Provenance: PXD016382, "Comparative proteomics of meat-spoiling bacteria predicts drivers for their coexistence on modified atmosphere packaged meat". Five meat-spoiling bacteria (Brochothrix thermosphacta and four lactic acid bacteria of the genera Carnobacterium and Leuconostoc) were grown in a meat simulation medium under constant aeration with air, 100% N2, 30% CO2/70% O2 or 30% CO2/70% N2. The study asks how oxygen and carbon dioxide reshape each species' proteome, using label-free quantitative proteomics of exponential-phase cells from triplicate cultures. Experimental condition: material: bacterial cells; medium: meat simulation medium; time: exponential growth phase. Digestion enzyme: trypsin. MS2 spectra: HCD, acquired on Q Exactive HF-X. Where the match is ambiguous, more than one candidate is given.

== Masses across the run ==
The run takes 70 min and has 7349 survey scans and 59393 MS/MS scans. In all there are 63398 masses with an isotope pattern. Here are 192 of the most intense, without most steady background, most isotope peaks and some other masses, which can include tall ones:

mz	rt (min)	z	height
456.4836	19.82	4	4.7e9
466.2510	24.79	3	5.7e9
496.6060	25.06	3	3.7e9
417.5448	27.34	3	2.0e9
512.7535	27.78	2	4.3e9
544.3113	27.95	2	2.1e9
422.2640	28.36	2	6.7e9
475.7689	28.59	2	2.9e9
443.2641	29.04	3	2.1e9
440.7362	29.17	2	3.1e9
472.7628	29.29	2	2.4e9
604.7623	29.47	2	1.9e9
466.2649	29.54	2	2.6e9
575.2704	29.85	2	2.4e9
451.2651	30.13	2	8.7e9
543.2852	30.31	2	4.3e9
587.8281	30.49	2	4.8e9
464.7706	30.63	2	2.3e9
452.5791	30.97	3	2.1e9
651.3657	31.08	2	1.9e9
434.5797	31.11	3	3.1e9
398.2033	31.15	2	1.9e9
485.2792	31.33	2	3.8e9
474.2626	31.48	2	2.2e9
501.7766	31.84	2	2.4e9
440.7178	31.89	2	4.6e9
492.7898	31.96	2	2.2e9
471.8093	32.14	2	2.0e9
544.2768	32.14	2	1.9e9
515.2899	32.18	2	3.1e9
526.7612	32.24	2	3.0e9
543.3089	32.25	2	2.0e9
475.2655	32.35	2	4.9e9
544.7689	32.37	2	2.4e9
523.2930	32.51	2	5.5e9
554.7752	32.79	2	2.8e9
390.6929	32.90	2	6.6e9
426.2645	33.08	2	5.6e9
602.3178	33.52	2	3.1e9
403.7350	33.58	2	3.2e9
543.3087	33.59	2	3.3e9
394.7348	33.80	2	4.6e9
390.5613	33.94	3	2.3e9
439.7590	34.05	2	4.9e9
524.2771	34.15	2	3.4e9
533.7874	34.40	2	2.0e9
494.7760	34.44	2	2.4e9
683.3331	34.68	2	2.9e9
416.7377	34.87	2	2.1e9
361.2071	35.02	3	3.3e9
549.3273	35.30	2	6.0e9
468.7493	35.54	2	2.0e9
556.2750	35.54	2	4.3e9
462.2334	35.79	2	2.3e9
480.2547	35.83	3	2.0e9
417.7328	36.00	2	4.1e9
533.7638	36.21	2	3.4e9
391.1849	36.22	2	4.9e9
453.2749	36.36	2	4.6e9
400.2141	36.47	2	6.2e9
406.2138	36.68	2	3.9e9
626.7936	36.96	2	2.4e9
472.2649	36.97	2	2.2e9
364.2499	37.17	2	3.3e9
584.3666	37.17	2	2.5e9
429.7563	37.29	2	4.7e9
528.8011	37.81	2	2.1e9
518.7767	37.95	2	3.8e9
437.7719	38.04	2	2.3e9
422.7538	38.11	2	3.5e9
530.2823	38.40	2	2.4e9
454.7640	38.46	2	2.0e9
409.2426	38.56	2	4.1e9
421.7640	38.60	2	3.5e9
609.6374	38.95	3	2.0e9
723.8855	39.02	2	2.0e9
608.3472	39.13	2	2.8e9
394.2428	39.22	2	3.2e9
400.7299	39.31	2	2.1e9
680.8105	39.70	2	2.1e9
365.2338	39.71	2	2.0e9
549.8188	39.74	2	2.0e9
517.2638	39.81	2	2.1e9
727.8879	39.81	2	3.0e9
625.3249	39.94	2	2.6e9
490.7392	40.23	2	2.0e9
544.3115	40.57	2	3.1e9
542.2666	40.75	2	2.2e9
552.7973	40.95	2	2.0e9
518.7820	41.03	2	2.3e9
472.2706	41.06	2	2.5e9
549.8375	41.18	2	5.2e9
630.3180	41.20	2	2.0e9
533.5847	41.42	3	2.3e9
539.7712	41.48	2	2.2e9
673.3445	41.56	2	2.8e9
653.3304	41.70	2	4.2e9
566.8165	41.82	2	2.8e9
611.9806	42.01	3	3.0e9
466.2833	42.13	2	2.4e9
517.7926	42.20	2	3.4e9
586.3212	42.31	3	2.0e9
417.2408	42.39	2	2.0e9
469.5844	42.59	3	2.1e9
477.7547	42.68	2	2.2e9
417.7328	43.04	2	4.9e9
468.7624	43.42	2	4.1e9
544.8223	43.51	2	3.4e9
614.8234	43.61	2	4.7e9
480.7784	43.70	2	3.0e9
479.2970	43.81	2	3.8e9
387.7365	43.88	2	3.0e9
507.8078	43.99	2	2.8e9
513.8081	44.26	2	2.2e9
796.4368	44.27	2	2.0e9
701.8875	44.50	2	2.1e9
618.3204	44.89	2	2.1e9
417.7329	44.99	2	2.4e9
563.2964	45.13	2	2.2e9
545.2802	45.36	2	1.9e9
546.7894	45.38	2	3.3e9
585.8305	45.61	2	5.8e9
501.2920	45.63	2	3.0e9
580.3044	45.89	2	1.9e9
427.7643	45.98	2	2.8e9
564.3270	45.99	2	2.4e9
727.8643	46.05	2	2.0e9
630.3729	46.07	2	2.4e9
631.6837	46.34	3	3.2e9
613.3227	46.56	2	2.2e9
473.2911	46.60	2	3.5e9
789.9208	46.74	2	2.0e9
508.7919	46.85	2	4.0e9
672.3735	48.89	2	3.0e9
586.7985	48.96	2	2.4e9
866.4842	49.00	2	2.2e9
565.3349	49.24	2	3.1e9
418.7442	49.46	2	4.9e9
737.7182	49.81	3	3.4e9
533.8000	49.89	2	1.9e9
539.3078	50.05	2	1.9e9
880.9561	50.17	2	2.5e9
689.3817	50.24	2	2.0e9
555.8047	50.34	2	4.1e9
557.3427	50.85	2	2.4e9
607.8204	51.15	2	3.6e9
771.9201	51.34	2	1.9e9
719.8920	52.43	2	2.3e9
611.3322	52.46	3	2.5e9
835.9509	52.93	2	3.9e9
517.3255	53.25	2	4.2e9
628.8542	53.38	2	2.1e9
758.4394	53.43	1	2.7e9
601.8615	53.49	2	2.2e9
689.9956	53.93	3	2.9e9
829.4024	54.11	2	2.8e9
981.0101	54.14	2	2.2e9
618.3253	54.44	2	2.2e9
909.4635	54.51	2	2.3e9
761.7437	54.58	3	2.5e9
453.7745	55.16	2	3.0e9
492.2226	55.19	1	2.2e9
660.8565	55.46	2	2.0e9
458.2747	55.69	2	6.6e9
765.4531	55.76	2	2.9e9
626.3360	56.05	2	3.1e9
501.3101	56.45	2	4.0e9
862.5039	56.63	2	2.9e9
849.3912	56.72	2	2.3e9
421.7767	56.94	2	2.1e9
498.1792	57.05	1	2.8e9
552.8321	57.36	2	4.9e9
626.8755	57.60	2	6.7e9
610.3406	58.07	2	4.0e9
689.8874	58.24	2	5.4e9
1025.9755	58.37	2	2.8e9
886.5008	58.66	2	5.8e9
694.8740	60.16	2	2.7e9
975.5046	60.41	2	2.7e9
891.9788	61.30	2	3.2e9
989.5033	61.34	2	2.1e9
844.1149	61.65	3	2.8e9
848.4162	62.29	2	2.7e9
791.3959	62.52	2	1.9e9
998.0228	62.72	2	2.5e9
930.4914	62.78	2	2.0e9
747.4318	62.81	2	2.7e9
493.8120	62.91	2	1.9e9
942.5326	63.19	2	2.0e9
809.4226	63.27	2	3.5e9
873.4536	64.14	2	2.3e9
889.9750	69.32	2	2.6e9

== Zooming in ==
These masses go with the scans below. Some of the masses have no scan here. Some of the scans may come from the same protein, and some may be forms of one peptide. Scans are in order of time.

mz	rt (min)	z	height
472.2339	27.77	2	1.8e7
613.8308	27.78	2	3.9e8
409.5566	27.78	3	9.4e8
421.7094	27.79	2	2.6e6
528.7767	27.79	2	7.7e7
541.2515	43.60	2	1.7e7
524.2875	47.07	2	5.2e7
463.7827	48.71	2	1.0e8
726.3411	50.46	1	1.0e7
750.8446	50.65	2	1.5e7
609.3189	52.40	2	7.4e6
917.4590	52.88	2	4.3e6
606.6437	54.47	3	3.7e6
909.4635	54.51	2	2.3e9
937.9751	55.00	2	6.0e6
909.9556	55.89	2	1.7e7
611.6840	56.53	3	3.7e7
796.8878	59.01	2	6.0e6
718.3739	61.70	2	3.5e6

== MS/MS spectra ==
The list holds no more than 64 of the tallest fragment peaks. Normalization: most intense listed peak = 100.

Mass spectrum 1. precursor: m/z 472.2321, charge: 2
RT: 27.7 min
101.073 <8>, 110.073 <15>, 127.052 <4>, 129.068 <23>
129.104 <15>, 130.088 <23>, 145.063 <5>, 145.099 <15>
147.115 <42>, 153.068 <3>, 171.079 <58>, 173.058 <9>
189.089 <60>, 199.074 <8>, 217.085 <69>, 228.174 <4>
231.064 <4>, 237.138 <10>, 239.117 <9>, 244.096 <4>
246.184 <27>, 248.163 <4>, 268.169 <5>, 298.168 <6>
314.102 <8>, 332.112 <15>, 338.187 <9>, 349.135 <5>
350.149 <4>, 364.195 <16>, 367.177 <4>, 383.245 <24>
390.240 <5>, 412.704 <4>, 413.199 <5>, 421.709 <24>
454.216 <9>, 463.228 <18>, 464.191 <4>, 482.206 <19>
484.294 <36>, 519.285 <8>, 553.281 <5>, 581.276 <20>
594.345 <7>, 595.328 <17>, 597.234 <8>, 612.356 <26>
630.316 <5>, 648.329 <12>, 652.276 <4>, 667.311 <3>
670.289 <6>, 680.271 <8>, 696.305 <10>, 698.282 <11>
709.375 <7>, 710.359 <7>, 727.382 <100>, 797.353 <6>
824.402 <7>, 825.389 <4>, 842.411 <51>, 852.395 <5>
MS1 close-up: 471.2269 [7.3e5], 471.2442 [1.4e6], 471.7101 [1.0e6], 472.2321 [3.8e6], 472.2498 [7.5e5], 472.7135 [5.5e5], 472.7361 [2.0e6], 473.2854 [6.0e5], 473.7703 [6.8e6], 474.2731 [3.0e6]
Ions assigned: y1 +K = 147.115; y2 +V = 246.184; y3 +H = 383.245; y4 +T = 484.294; y5 +Q = 612.356; y6 +D = 727.382; y6++ = 364.195; y7 +D = 842.411; y7++ = 421.709; b2 +TD = 217.085; b3 +D = 332.112; b6 +QTH = 698.282; b7 +V = 797.353; y1-H2O = 129.104; y1-NH3 = 130.088; y2-H2O = 228.174; y5-H2O = 594.345; y5-NH3 = 595.328; y5-NH3++ = 298.168; y6-H2O = 709.375; y6-NH3 = 710.359; y7-H2O = 824.402; y7-NH3 = 825.389; y7-H2O++ = 412.704; y7-NH3++ = 413.199; b2-H2O = 199.074; b3-H2O = 314.102; b6-H2O = 680.271; a2 = 189.089; a6 = 670.289; parent-H2O++ = 463.228; internal-DD = 231.064; internal-HV = 237.138; internal-TH = 239.117; internal-DQ = 244.096; internal-THV = 338.187; internal-QTH = 367.177; internal-DQTH = 482.206; Q immonium = 101.073; H immonium = 110.073
Ranked matches: {"TDDQTHVK": "99%"}
Protein: Aldehyde-alcohol dehydrogenase (adhE, A0A9Q3SXY5)

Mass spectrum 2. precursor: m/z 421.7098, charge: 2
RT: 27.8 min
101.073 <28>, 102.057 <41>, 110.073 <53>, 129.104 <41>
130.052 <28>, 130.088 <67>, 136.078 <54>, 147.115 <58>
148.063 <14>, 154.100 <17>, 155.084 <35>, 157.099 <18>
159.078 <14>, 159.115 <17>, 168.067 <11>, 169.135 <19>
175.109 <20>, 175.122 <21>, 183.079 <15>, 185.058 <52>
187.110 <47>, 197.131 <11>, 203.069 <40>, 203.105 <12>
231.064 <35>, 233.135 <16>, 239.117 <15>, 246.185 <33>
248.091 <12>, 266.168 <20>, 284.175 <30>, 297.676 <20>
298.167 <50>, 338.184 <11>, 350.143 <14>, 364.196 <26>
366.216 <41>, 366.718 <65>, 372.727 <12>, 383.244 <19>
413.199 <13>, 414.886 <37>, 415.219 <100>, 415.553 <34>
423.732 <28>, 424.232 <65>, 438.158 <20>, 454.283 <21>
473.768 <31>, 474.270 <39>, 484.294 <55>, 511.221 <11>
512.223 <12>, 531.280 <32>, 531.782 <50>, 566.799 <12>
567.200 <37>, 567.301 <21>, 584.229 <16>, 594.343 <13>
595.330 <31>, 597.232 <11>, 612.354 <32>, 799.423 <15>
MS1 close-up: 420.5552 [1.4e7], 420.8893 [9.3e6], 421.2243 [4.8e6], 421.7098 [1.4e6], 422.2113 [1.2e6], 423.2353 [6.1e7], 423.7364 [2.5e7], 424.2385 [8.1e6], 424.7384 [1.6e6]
Relative to scan 1, this peptide measures about 101.04 Da lighter. The two peak together, so the shorter may have broken off the longer in the ion source. The peaks in common include scan 1's y1, y2, y3, y4, y5 and y6++. Shifted by that mass: scan 1's b3 to 231.064 (b2 here), b6 to 597.232 (b5 here).
Ions assigned: y1 +K = 147.115; y2 +V = 246.185; y3 +H = 383.244; y4 +T = 484.294; y5 +Q = 612.354; y6++ +D = 364.196; b2 +DD = 231.064; b5 +QTH = 597.232; y1-H2O = 129.104; y1-NH3 = 130.088; y3-NH3 = 366.216; y5-H2O = 594.343; y5-NH3 = 595.330; y5-H2O++ = 297.676; y5-NH3++ = 298.167; a2 = 203.069; parent-NH3++ = 413.199; internal-THV = 338.184; Q immonium = 101.073; H immonium = 110.073
Ranked matches: {"DDQTHVK": "99%"}
Protein: Aldehyde-alcohol dehydrogenase (adhE, A0A9Q3SXY5)

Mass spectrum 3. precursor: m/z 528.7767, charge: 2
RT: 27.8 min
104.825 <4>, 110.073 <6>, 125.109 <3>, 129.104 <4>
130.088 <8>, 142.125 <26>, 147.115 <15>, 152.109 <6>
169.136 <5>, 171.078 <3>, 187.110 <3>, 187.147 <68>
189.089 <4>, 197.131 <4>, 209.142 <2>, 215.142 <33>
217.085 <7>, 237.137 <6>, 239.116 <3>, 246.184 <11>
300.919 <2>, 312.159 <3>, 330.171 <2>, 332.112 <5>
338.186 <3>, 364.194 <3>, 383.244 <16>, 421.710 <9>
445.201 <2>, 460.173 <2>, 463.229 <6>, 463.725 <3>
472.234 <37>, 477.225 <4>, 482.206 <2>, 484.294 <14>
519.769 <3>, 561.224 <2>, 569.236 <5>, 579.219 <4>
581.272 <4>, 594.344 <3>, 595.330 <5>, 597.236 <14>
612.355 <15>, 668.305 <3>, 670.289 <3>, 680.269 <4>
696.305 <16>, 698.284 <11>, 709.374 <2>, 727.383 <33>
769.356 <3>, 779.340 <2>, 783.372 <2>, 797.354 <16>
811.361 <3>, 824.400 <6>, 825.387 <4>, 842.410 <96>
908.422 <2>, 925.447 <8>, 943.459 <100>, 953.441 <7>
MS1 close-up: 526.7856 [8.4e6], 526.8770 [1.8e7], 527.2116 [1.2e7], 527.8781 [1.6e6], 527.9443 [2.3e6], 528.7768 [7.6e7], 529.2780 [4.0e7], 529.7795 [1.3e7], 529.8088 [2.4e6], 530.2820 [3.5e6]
Relative to scan 1, this peptide measures about 113.09 Da heavier. The two peak together, so the shorter may have broken off the longer in the ion source. Shared peaks include that scan's y2, y3, y4, y5, y6, y6++, y7 and y7++. Moved by the same mass: that scan's b2 to 330.171 (b3 here), b3 to 445.201 (b4 here), b6 to 811.361 (b7 here).
Ions assigned: y1 +K = 147.115; y2 +V = 246.184; y3 +H = 383.244; y4 +T = 484.294; y5 +Q = 612.355; y6 +D = 727.383; y6++ = 364.194; y7 +D = 842.410; y7++ = 421.710; y8 +T = 943.459; y8++ = 472.234; b2 +IT = 215.142; b3 +D = 330.171; b4 +D = 445.201; b7 +QTH = 811.361; y1-H2O = 129.104; y1-NH3 = 130.088; y5-H2O = 594.344; y5-NH3 = 595.330; y6-H2O = 709.374; y7-H2O = 824.400; y7-NH3 = 825.387; y8-H2O = 925.447; y8-H2O++ = 463.229; y8-NH3++ = 463.725; b2-H2O = 197.131; b3-H2O = 312.159; a2 = 187.147; a7 = 783.372; parent-H2O++ = 519.769; internal-TD-CO = 189.089; internal-HV-CO = 209.142; internal-TD = 217.085; internal-HV = 237.137; internal-TH = 239.116; internal-TDD = 332.112; internal-THV = 338.186; internal-TDDQ = 460.173; internal-DQTH = 482.206; H immonium = 110.073
Ranked matches: {"ITDDQTHVK": "99%"}
Protein: Aldehyde-alcohol dehydrogenase (adhE, A0A9Q3SXY5)

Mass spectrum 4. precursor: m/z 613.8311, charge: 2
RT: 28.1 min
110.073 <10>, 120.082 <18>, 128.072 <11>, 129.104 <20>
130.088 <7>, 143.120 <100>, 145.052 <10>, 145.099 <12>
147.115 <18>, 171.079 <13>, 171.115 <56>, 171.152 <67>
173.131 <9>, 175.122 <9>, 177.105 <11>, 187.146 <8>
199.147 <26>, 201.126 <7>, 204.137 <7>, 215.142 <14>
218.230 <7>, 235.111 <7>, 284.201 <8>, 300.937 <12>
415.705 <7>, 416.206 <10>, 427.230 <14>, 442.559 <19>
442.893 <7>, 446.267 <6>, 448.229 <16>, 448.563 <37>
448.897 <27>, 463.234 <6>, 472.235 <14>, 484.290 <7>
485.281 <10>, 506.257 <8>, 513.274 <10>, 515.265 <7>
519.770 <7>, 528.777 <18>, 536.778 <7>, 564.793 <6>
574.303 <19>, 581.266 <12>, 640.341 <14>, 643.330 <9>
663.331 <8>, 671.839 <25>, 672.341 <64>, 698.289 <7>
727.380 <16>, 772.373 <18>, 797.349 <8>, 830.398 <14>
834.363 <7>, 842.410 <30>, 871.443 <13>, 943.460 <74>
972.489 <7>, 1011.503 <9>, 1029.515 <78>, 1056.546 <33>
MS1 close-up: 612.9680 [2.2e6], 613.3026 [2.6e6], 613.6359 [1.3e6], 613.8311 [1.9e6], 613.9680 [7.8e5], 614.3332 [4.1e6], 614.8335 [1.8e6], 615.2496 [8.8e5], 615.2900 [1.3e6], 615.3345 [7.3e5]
Relative to scan 3, the neutral mass is about 170.11 Da heavier. The two peak together, so the shorter may have broken off the longer in the ion source. Recurring here: scan 3's y1, y4, y6, y7, y8 and y8++.
Ions assigned: y1 +K = 147.115; y4 +THV = 484.290; y6 +DQ = 727.380; y7 +D = 842.410; y8 +T = 943.460; y8++ = 472.235; y9 +I = 1056.546; y9++ = 528.777; b2 +AV = 171.115; b3 +I = 284.201; y1-H2O = 129.104; y1-NH3 = 130.088; y9-H2O++ = 519.770; a2 = 143.120; H immonium = 110.073
Ranked matches: {"AVITDDQTHVK": "99%"}
Protein: Aldehyde-alcohol dehydrogenase (adhE, A0A9Q3SXY5)

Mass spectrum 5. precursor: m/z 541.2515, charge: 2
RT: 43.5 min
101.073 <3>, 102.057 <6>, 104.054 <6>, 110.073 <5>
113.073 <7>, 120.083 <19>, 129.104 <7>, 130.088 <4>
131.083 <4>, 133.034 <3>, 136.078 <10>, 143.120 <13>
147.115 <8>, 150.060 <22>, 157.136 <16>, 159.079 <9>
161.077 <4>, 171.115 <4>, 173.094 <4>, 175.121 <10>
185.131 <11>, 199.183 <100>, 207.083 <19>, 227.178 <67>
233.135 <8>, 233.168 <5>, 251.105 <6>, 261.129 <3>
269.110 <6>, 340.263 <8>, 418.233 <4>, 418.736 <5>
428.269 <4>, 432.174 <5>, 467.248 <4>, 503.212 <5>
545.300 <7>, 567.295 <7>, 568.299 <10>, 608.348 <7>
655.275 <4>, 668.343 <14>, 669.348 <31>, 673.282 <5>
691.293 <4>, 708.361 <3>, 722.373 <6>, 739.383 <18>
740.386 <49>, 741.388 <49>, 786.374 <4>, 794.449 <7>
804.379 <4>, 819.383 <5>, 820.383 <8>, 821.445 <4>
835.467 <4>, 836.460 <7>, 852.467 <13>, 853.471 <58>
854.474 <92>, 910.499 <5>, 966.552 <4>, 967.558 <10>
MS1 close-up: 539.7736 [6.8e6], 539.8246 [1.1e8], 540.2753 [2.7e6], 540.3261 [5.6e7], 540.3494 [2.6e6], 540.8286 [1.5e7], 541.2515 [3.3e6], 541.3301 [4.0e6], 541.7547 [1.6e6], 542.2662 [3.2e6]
Ions assigned: y1 +M = 150.060; y2 +G = 207.083; b2 +MH = 269.110; b3 +Y = 432.174; b4 +A = 503.212; b6 +ST = 691.293; b7 +L = 804.379; b6-H2O = 673.282; b7-H2O = 786.374; M immonium = 104.054; H immonium = 110.073; Y immonium = 136.078
Ranked matches: {"MHYASTLAGM": "90%"}
Protein: Aldehyde-alcohol dehydrogenase (adhE, A0A9Q3SXY5)

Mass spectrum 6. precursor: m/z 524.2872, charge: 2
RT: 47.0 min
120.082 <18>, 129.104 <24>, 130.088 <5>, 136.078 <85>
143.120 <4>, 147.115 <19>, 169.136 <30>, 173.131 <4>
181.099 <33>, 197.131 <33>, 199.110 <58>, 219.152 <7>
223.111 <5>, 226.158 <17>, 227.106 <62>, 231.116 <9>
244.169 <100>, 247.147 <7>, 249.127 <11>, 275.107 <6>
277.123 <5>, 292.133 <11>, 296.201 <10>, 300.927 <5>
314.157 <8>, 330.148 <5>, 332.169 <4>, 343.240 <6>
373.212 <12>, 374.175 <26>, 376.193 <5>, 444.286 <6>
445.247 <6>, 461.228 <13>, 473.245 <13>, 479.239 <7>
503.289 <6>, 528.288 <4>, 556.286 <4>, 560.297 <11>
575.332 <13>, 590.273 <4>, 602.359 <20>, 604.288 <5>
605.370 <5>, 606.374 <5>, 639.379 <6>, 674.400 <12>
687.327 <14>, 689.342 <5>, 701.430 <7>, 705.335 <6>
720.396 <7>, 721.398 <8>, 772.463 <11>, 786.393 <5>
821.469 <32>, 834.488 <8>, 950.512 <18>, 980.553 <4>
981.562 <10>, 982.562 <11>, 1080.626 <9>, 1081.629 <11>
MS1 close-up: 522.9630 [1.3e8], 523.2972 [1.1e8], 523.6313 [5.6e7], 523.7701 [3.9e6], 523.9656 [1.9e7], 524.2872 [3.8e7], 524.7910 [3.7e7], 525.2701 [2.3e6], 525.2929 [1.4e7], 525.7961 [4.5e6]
Ions assigned: y1 +K = 147.115; y2 +P = 244.169; y3 +V = 343.240; y4 +T = 444.286; y5 +M = 575.332; y6 +V = 674.400; y7 +F = 821.469; y8 +E = 950.512; b2 +PE = 227.106; b3 +F = 374.175; b4 +V = 473.245; b5 +M = 604.288; b6 +T = 705.335; y1-H2O = 129.104; y1-NH3 = 130.088; y2-H2O = 226.158; b6-H2O = 687.327; b7-H2O = 786.393; a2 = 199.110; a4 = 445.247; internal-VP-CO = 169.136; internal-VP = 197.131; internal-FV-CO = 219.152; internal-FV = 247.147; internal-EF-CO = 249.127; internal-EF = 277.123; internal-VMT-H2O = 314.157; internal-VMT = 332.169; internal-EFV = 376.193; internal-FVMT = 479.239; F immonium = 120.082
Ranked matches: {"PEFVMTVPK": "99%"}
Protein: Aldehyde-alcohol dehydrogenase (adhE, A0A9Q3SXY5)

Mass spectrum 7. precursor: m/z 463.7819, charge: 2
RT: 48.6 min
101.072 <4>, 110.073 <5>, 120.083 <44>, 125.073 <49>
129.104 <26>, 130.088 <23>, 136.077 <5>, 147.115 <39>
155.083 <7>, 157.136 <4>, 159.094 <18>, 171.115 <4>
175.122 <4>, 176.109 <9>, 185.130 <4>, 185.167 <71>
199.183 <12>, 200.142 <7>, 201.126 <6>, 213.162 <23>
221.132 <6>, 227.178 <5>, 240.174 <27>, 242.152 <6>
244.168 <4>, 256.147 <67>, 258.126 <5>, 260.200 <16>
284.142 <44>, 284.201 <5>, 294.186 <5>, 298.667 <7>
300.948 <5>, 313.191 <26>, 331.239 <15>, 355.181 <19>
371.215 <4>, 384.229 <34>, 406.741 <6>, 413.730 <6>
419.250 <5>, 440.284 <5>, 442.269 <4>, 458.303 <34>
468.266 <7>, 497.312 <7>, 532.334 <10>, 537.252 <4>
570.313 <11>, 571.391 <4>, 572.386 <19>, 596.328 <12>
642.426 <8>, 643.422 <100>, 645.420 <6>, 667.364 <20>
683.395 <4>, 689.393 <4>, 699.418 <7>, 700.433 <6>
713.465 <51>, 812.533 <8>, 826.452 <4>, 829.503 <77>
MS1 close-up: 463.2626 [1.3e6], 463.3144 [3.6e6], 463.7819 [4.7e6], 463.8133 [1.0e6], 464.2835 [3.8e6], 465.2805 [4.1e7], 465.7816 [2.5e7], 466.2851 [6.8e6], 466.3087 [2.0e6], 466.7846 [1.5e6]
Ions assigned: y1 +K = 147.115; y2 +I = 260.200; y3 +A = 331.239; y5 +LQ = 572.386; y6 +A = 643.422; y7 +W = 829.503; b2 +PW = 284.142; b3 +A = 355.181; b4 +L = 468.266; b5 +Q = 596.328; b6 +A = 667.364; y1-H2O = 129.104; y1-NH3 = 130.088; y4-NH3 = 442.269; y7-NH3++ = 406.741; a2 = 256.147; internal-AL-CO = 157.136; internal-AL = 185.130; internal-LQ = 242.152; internal-WA = 258.126; internal-ALQ = 313.191; internal-WAL = 371.215; internal-ALQA = 384.229; Q immonium = 101.072; W immonium = 159.094
Ranked matches: {"PWALQAIK": "99%"}
Protein: Aldehyde-alcohol dehydrogenase (adhE, A0A9Q3SXY5)

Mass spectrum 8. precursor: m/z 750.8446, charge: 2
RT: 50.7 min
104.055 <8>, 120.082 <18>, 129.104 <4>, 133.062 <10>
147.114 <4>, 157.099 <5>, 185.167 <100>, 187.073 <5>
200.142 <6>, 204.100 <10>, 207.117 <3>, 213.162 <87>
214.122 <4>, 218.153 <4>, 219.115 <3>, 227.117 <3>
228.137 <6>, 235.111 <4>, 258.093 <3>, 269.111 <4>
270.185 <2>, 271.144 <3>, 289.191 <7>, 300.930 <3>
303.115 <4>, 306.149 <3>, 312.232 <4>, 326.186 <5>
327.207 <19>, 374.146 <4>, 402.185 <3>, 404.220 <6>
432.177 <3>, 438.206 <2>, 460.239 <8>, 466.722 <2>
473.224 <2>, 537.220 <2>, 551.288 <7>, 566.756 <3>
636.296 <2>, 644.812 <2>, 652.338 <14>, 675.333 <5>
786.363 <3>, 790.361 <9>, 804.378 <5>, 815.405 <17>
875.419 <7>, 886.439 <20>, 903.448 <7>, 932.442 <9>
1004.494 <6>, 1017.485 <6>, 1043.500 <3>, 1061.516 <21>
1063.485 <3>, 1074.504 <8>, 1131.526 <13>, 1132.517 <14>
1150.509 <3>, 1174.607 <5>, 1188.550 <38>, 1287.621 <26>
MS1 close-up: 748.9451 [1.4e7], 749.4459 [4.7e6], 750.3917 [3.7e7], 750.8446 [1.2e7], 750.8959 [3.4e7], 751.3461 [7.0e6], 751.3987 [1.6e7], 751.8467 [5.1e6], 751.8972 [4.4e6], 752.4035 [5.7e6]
Against scan 5, this peptide measures about 419.19 Da heavier. Shared peaks include that scan's b2, b3 and b7.
Ions assigned: y1 +N = 133.062; y2 +A = 204.100; y4 +SF = 438.206; b2 +MH = 269.111; b3 +Y = 432.177; b7 = 804.378; b8 +A = 875.419; b9 +G = 932.442; b9++ = 466.722; b10 +M = 1063.485; b11 +S = 1150.509; y2-NH3 = 187.073; b7-H2O = 786.363; b11-H2O = 1132.517; b11-H2O++ = 566.756; M immonium = 104.055; F immonium = 120.082
Ranked matches: {"MHYASTLAGMSFAN": "98%"}
Protein: Aldehyde-alcohol dehydrogenase (adhE, A0A9Q3SXY5)

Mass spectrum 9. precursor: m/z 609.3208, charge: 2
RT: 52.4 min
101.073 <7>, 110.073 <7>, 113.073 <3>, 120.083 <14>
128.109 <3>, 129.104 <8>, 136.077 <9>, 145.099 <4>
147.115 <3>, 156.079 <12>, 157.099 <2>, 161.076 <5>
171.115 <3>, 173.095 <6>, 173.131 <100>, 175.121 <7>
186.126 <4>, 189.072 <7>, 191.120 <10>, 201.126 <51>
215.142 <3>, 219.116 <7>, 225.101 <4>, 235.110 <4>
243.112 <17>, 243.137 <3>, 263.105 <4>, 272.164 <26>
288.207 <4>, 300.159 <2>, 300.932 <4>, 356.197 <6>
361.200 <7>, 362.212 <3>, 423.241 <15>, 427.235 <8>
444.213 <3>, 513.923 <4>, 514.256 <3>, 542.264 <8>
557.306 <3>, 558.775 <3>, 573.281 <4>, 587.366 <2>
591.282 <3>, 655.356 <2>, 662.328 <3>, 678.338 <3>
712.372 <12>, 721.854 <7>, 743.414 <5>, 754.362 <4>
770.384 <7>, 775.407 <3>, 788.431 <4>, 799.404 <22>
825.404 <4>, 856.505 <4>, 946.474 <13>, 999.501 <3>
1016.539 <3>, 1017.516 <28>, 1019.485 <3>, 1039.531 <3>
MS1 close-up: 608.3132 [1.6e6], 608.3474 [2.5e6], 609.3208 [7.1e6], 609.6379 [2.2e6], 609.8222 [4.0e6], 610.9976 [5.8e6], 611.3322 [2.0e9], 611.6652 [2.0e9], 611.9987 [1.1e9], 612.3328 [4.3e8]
Ions assigned: y1 +H = 156.079; y2 +S = 243.112; y3 +L = 356.197; y4 +A = 427.235; y5 +D = 542.264; y7 +GL = 712.372; y8 +S = 799.404; y9 +F = 946.474; y10 +A = 1017.516; b2 +TV = 201.126; b3 +A = 272.164; y2-H2O = 225.101; y10-H2O = 999.501; a2 = 173.131; internal-VA = 171.115; internal-AF-CO = 191.120; internal-AF = 219.116; internal-FS = 235.110; internal-LDA = 300.159; H immonium = 110.073; F immonium = 120.083
Ranked matches: {"TVAFSGLDALSH": "99%"}
Protein: Aldehyde-alcohol dehydrogenase (adhE, A0A9Q3SXY5)

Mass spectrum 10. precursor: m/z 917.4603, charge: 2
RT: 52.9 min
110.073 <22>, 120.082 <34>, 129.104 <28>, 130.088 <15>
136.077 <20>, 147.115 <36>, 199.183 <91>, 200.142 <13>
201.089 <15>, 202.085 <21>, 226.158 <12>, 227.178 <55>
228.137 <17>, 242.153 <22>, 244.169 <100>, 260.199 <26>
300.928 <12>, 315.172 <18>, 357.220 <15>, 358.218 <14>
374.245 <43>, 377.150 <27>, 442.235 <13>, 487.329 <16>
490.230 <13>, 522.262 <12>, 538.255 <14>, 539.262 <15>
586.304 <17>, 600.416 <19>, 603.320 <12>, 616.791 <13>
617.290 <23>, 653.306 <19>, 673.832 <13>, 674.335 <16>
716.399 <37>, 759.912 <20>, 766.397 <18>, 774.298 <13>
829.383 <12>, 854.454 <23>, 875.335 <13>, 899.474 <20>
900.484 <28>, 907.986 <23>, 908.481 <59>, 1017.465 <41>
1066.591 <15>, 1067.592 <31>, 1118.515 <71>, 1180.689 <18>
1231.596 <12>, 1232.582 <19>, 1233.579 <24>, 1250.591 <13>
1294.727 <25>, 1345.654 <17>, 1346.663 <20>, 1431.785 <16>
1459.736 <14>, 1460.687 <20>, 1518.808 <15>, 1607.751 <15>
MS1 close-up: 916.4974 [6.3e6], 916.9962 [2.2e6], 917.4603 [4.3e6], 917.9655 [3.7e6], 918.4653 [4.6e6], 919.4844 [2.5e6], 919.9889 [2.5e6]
Ions assigned: no ion series assigned
Ranked matches: unassigned

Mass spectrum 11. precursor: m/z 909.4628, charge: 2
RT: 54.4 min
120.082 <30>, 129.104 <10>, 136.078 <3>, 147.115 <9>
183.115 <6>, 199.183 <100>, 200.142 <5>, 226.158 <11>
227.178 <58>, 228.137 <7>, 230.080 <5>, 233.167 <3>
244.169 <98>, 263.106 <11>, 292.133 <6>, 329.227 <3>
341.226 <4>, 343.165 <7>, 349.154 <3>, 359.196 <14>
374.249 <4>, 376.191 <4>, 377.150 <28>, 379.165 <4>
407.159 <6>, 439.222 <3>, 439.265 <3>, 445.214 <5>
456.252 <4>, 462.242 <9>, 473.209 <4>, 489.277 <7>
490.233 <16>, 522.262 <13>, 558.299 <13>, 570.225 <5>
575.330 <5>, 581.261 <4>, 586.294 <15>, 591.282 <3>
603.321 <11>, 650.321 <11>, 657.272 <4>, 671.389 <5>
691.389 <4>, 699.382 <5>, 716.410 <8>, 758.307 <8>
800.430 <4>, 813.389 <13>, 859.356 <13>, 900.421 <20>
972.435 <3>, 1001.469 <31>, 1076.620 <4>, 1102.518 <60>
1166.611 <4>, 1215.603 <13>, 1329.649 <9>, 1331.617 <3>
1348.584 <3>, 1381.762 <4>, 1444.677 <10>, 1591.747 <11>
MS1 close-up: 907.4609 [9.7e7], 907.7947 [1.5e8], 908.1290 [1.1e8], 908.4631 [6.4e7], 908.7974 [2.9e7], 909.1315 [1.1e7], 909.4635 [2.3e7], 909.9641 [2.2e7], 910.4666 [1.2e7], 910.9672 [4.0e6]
Ions assigned: y1 +K = 147.115; y2 +P = 244.169; y3 +D = 359.196; y4 +Y = 522.262; y5 +Q = 650.321; y6 +Y = 813.389; y7 +S = 900.421; y8 +T = 1001.469; y9 +T = 1102.518; y10 +L = 1215.603; y11 +N = 1329.649; y12 +D = 1444.677; y13 +F = 1591.747; b2 +LI = 227.178; b3 +F = 374.249; b4 +D = 489.277; b5 +N = 603.321; b6 +L = 716.410; y1-H2O = 129.104; y2-H2O = 226.158; b5-NH3 = 586.294; b6-NH3 = 699.382; b7-NH3 = 800.430; a2 = 199.183; a5 = 575.330; internal-NL-CO = 200.142; internal-NL = 228.137; internal-DN = 230.080; internal-FD = 263.106; internal-YQ = 292.133; internal-DNL = 343.165; internal-IFD = 376.191; internal-FDN = 377.150; internal-SYQ = 379.165; internal-QYD = 407.159; internal-IFDN = 490.233; internal-YQYD = 570.225; F immonium = 120.082; Y immonium = 136.078
Ranked matches: {"LIFDNLTTSYQYDPK": "99%"}
Protein: Aldehyde-alcohol dehydrogenase (adhE, A0A9Q3SXY5)

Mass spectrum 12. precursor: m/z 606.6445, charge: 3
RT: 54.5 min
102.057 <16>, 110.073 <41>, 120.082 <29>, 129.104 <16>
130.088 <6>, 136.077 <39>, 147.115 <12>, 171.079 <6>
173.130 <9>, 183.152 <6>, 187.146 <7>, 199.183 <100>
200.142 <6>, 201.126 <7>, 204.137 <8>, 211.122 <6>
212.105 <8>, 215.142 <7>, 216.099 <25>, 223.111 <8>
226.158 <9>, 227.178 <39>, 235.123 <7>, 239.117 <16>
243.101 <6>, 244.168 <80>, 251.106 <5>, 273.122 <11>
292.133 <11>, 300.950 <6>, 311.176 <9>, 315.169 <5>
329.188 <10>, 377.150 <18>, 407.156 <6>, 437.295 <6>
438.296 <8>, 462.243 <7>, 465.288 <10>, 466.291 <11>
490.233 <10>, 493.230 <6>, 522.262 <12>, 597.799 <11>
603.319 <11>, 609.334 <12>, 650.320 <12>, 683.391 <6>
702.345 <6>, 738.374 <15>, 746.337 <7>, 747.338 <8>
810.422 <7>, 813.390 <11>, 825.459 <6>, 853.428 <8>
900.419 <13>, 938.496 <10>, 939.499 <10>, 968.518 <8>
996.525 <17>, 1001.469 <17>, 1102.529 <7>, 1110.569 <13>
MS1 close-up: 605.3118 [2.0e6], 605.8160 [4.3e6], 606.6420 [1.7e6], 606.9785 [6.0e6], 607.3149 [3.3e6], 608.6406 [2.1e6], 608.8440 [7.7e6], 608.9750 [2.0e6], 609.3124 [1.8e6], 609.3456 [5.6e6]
The same neutral mass as scan 11, at another charge and at about the same time. The peaks in common include scan 11's y1, y2, y4, y5, y6, y7, y8 and y9.
Ions assigned: y1 +K = 147.115; y2 +P = 244.168; y4 +YD = 522.262; y5 +Q = 650.320; y6 +Y = 813.390; y7 +S = 900.419; y8 +T = 1001.469; y9 +T = 1102.529; b2 +LI = 227.178; b5 +FDN = 603.319; y1-H2O = 129.104; y1-NH3 = 130.088; y2-H2O = 226.158; a2 = 199.183; internal-LT-CO = 187.146; internal-LT = 215.142; internal-SY-CO = 223.111; internal-SY = 251.106; internal-YQ = 292.133; internal-NLT-H2O = 311.176; internal-NLT = 329.188; internal-FDN = 377.150; internal-IFDN = 490.233; F immonium = 120.082; Y immonium = 136.077
Ranked matches: {"LIFDNLTTSYQYDPK": "99%"}
Protein: Aldehyde-alcohol dehydrogenase (adhE, A0A9Q3SXY5)

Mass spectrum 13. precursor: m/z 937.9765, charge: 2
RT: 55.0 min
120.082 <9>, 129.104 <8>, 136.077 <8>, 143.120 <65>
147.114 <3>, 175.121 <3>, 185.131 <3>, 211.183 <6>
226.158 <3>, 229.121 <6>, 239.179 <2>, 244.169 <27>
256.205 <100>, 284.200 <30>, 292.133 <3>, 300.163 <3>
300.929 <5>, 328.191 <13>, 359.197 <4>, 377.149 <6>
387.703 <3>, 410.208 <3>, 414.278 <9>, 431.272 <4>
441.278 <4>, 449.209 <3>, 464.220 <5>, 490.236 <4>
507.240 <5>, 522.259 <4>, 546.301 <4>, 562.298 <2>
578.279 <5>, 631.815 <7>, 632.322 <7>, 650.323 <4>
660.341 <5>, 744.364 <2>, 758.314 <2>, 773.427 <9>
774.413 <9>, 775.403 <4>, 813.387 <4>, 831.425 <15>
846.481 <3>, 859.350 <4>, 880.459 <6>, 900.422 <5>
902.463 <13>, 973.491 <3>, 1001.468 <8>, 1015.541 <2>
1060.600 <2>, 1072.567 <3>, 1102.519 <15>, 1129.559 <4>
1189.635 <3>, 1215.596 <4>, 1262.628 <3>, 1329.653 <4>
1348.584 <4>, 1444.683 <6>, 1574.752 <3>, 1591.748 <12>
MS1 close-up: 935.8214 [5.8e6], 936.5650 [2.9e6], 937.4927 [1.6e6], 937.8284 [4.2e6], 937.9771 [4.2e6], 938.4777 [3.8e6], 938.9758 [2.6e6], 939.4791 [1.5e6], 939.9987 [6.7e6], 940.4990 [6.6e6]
Compared with scan 12, this peptide measures about 57.03 Da heavier. The peaks in common include that scan's y1, y2, y4, y5, y6, y7, y8 and y9. Shifted by that mass: scan 12's b2 to 284.200, b5 to 660.341.
Ions assigned: y1 +K = 147.114; y2 +P = 244.169; y3 +D = 359.197; y4 +Y = 522.259; y5 +Q = 650.323; y6 +Y = 813.387; y7 +S = 900.422; y8 +T = 1001.468; y9 +T = 1102.519; y10 +L = 1215.596; y11 +N = 1329.653; y12 +D = 1444.683; y13 +F = 1591.748; b2 +(cam)-LI = 284.200; b3 +F = 431.272; b4 +D = 546.301; b5 +N = 660.341; b6 +L = 773.427; y1-H2O = 129.104; y2-H2O = 226.158; a1 = 143.120; a2 = 256.205; internal-YQ = 292.133; internal-FDN = 377.149; internal-IFDN = 490.236; F immonium = 120.082; Y immonium = 136.077
Ranked matches: {"(cam)-LIFDNLTTSYQYDPK": "70%", "other": "30%"}
Protein: Aldehyde-alcohol dehydrogenase (adhE, A0A9Q3SXY5), if the peptide is right

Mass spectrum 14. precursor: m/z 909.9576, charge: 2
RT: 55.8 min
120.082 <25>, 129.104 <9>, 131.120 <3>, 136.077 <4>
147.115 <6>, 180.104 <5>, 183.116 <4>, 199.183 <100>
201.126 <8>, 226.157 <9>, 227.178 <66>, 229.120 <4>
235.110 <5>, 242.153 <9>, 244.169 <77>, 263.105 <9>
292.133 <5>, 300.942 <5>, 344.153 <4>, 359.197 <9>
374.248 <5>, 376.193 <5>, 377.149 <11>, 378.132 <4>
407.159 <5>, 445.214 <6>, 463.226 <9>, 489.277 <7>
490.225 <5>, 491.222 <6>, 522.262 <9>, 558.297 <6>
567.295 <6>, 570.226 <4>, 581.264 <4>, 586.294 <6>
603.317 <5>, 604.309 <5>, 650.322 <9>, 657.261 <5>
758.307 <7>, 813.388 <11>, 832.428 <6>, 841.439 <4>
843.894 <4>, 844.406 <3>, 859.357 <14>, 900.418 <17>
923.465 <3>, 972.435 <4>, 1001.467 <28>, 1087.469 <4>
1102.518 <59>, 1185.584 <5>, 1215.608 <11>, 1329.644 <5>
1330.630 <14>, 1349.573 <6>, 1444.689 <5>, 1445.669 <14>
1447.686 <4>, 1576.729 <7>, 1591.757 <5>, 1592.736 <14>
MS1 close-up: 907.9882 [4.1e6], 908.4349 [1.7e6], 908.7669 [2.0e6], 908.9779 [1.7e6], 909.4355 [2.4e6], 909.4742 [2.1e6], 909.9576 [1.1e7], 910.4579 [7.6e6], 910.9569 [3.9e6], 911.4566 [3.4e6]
Against scan 12, the neutral mass is about 0.99 Da heavier. Recurring here: scan 12's y1, y2, y4, y5, y6, y7, y8 and y9. Moved by the same mass: that scan's b5 to 604.309.
Ions assigned: y1 +K = 147.115; y2 +P = 244.169; y3 +D = 359.197; y4 +Y = 522.262; y5 +Q = 650.322; y6 +Y = 813.388; y7 +S = 900.418; y8 +T = 1001.467; y9 +T = 1102.518; y10 +L = 1215.608; y11 +N(deam) = 1330.630; y12 +D = 1445.669; y13 +F = 1592.736; b2 +LI = 227.178; b3 +F = 374.248; b4 +D = 489.277; b5 +N(deam) = 604.309; y1-H2O = 129.104; y2-H2O = 226.157; y14-H2O++ = 844.406; b5-H2O = 586.294; a2 = 199.183; internal-N(deam)L-CO = 201.126; internal-N(deam)L = 229.120; internal-FD-CO = 235.110; internal-FD = 263.105; internal-YQ = 292.133; internal-DN(deam)L = 344.153; internal-IFD = 376.193; internal-FDN(deam) = 378.132; internal-QYD = 407.159; internal-IFDN(deam) = 491.222; internal-YQYD = 570.226; F immonium = 120.082; Y immonium = 136.077
Ranked matches: {"LIFDN(deam)LTTSYQYDPK": "99%"}
Protein: Aldehyde-alcohol dehydrogenase (adhE, A0A9Q3SXY5)

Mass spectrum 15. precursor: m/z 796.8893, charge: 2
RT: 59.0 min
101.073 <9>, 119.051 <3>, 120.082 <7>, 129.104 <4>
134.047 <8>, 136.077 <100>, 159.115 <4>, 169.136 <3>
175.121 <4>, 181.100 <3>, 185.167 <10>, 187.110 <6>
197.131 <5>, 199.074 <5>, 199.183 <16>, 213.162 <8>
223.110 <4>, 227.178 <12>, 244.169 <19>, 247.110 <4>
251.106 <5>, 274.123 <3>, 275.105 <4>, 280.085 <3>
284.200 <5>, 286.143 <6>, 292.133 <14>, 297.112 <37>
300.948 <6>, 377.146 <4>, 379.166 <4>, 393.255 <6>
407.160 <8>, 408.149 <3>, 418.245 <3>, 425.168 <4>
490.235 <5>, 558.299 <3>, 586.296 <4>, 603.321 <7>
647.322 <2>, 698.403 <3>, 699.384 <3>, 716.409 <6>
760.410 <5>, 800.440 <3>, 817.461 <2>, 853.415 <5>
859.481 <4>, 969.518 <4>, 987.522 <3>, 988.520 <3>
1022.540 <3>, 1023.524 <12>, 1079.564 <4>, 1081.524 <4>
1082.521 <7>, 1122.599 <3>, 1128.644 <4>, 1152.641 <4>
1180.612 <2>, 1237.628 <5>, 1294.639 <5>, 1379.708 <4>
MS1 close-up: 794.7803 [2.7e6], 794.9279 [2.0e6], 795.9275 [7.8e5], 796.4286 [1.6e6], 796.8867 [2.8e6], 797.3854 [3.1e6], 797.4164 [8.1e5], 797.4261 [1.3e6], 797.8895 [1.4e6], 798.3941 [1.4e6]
Against scan 11, the neutral mass is about 225.15 Da lighter. The peaks in common include that scan's b2, b5 and b6. Shifted by that mass: scan 11's y3 to 134.047 (y1 here), y4 to 297.112 (y2 here), y5 to 425.168 (y3 here).
Ions assigned: y1 +D = 134.047; y2 +Y = 297.112; y3 +Q = 425.168; b2 +LI = 227.178; b5 +FDN = 603.321; b6 +L = 716.409; b7 +T = 817.461; y3-H2O = 407.160; y3-NH3 = 408.149; b5-NH3 = 586.296; b6-H2O = 698.403; b6-NH3 = 699.384; b9-H2O = 987.522; b9-NH3 = 988.520; a2 = 199.183; internal-SY-CO = 223.110; internal-SY = 251.106; internal-YQ = 292.133; internal-SYQ = 379.166; internal-IFDN = 490.235; Q immonium = 101.073; F immonium = 120.082; Y immonium = 136.077
Ranked matches: {"LIFDNLTTSYQYD": "99%"}
Protein: Aldehyde-alcohol dehydrogenase (adhE, A0A9Q3SXY5)

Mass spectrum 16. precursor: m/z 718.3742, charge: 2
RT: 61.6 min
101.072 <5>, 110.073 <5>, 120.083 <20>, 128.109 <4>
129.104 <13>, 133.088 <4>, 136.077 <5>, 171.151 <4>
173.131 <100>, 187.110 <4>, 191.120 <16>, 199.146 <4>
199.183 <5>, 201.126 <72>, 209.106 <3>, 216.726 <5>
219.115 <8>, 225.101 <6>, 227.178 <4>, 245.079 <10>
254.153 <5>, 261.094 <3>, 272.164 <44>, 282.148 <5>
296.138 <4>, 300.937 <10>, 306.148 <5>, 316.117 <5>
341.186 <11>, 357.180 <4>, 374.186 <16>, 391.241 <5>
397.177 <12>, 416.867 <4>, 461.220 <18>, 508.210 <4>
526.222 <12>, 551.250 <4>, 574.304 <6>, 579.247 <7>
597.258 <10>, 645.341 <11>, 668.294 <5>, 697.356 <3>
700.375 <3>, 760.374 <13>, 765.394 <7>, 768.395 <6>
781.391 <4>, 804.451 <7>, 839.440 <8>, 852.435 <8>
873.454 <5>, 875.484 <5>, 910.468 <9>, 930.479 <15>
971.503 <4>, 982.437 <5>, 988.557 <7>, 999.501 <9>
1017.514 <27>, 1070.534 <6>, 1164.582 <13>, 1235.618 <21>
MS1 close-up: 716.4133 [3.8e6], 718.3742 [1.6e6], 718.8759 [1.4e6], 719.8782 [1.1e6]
Relative to scan 9, this peptide measures about 218.11 Da heavier. Recurring here: that scan's b2 and b3. Shifted by that mass: scan 9's y1 to 374.186 (y3 here), y2 to 461.220 (y4 here), y3 to 574.304 (y5 here), y4 to 645.341 (y6 here), y5 to 760.374 (y7 here).
Ions assigned: y3 +HAF = 374.186; y4 +S = 461.220; y5 +L = 574.304; y6 +A = 645.341; y7 +D = 760.374; y8 +L = 873.454; y9 +G = 930.479; y10 +S = 1017.514; y11 +F = 1164.582; y12 +A = 1235.618; b2 +TV = 201.126; b3 +A = 272.164; y2-H2O = 219.115; y10-H2O = 999.501; b3-H2O = 254.153; a2 = 173.131; internal-HA = 209.106; internal-SH = 225.101; internal-SHA = 296.138; internal-AFS = 306.148; internal-GLDA = 357.180; H immonium = 110.073; F immonium = 120.083
Ranked matches: {"TVAFSGLDALSHAF": "99%"}
Protein: Aldehyde-alcohol dehydrogenase (adhE, A0A9Q3SXY5)

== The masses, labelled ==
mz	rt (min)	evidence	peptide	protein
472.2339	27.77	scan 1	TDDQTHVK	adhE
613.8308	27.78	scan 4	AVITDDQTHVK	adhE
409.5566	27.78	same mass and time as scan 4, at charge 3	AVITDDQTHVK	adhE
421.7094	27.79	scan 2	DDQTHVK	adhE
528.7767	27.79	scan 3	ITDDQTHVK	adhE
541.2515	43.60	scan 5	MHYASTLAGM	adhE
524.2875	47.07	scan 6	PEFVMTVPK	adhE
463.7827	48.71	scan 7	PWALQAIK	adhE
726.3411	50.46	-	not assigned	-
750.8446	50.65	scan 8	MHYASTLAGMSFAN	adhE
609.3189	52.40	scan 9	TVAFSGLDALSH	adhE
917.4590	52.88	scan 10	not assigned	-
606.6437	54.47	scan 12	LIFDNLTTSYQYDPK	adhE
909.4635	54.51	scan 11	LIFDNLTTSYQYDPK	adhE
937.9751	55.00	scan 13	(cam)-LIFDNLTTSYQYDPK (uncertain)	adhE, if the peptide is right
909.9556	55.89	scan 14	LIFDN(deam)LTTSYQYDPK	adhE
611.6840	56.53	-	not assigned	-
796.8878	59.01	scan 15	LIFDNLTTSYQYD	adhE
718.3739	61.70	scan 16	TVAFSGLDALSHAF	adhE

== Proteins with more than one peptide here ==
- Scans 1, 2, 3, 4, 5, 6, 7, 8, 9, 11, 12, 14, 15 and 16: 12 peptides of Aldehyde-alcohol dehydrogenase (adhE, A0A9Q3SXY5). These scans cover residues 644-654, 671-679, 681-694, 708-730 and 743-756 of its 900 residues. Scan 13 may belong here too.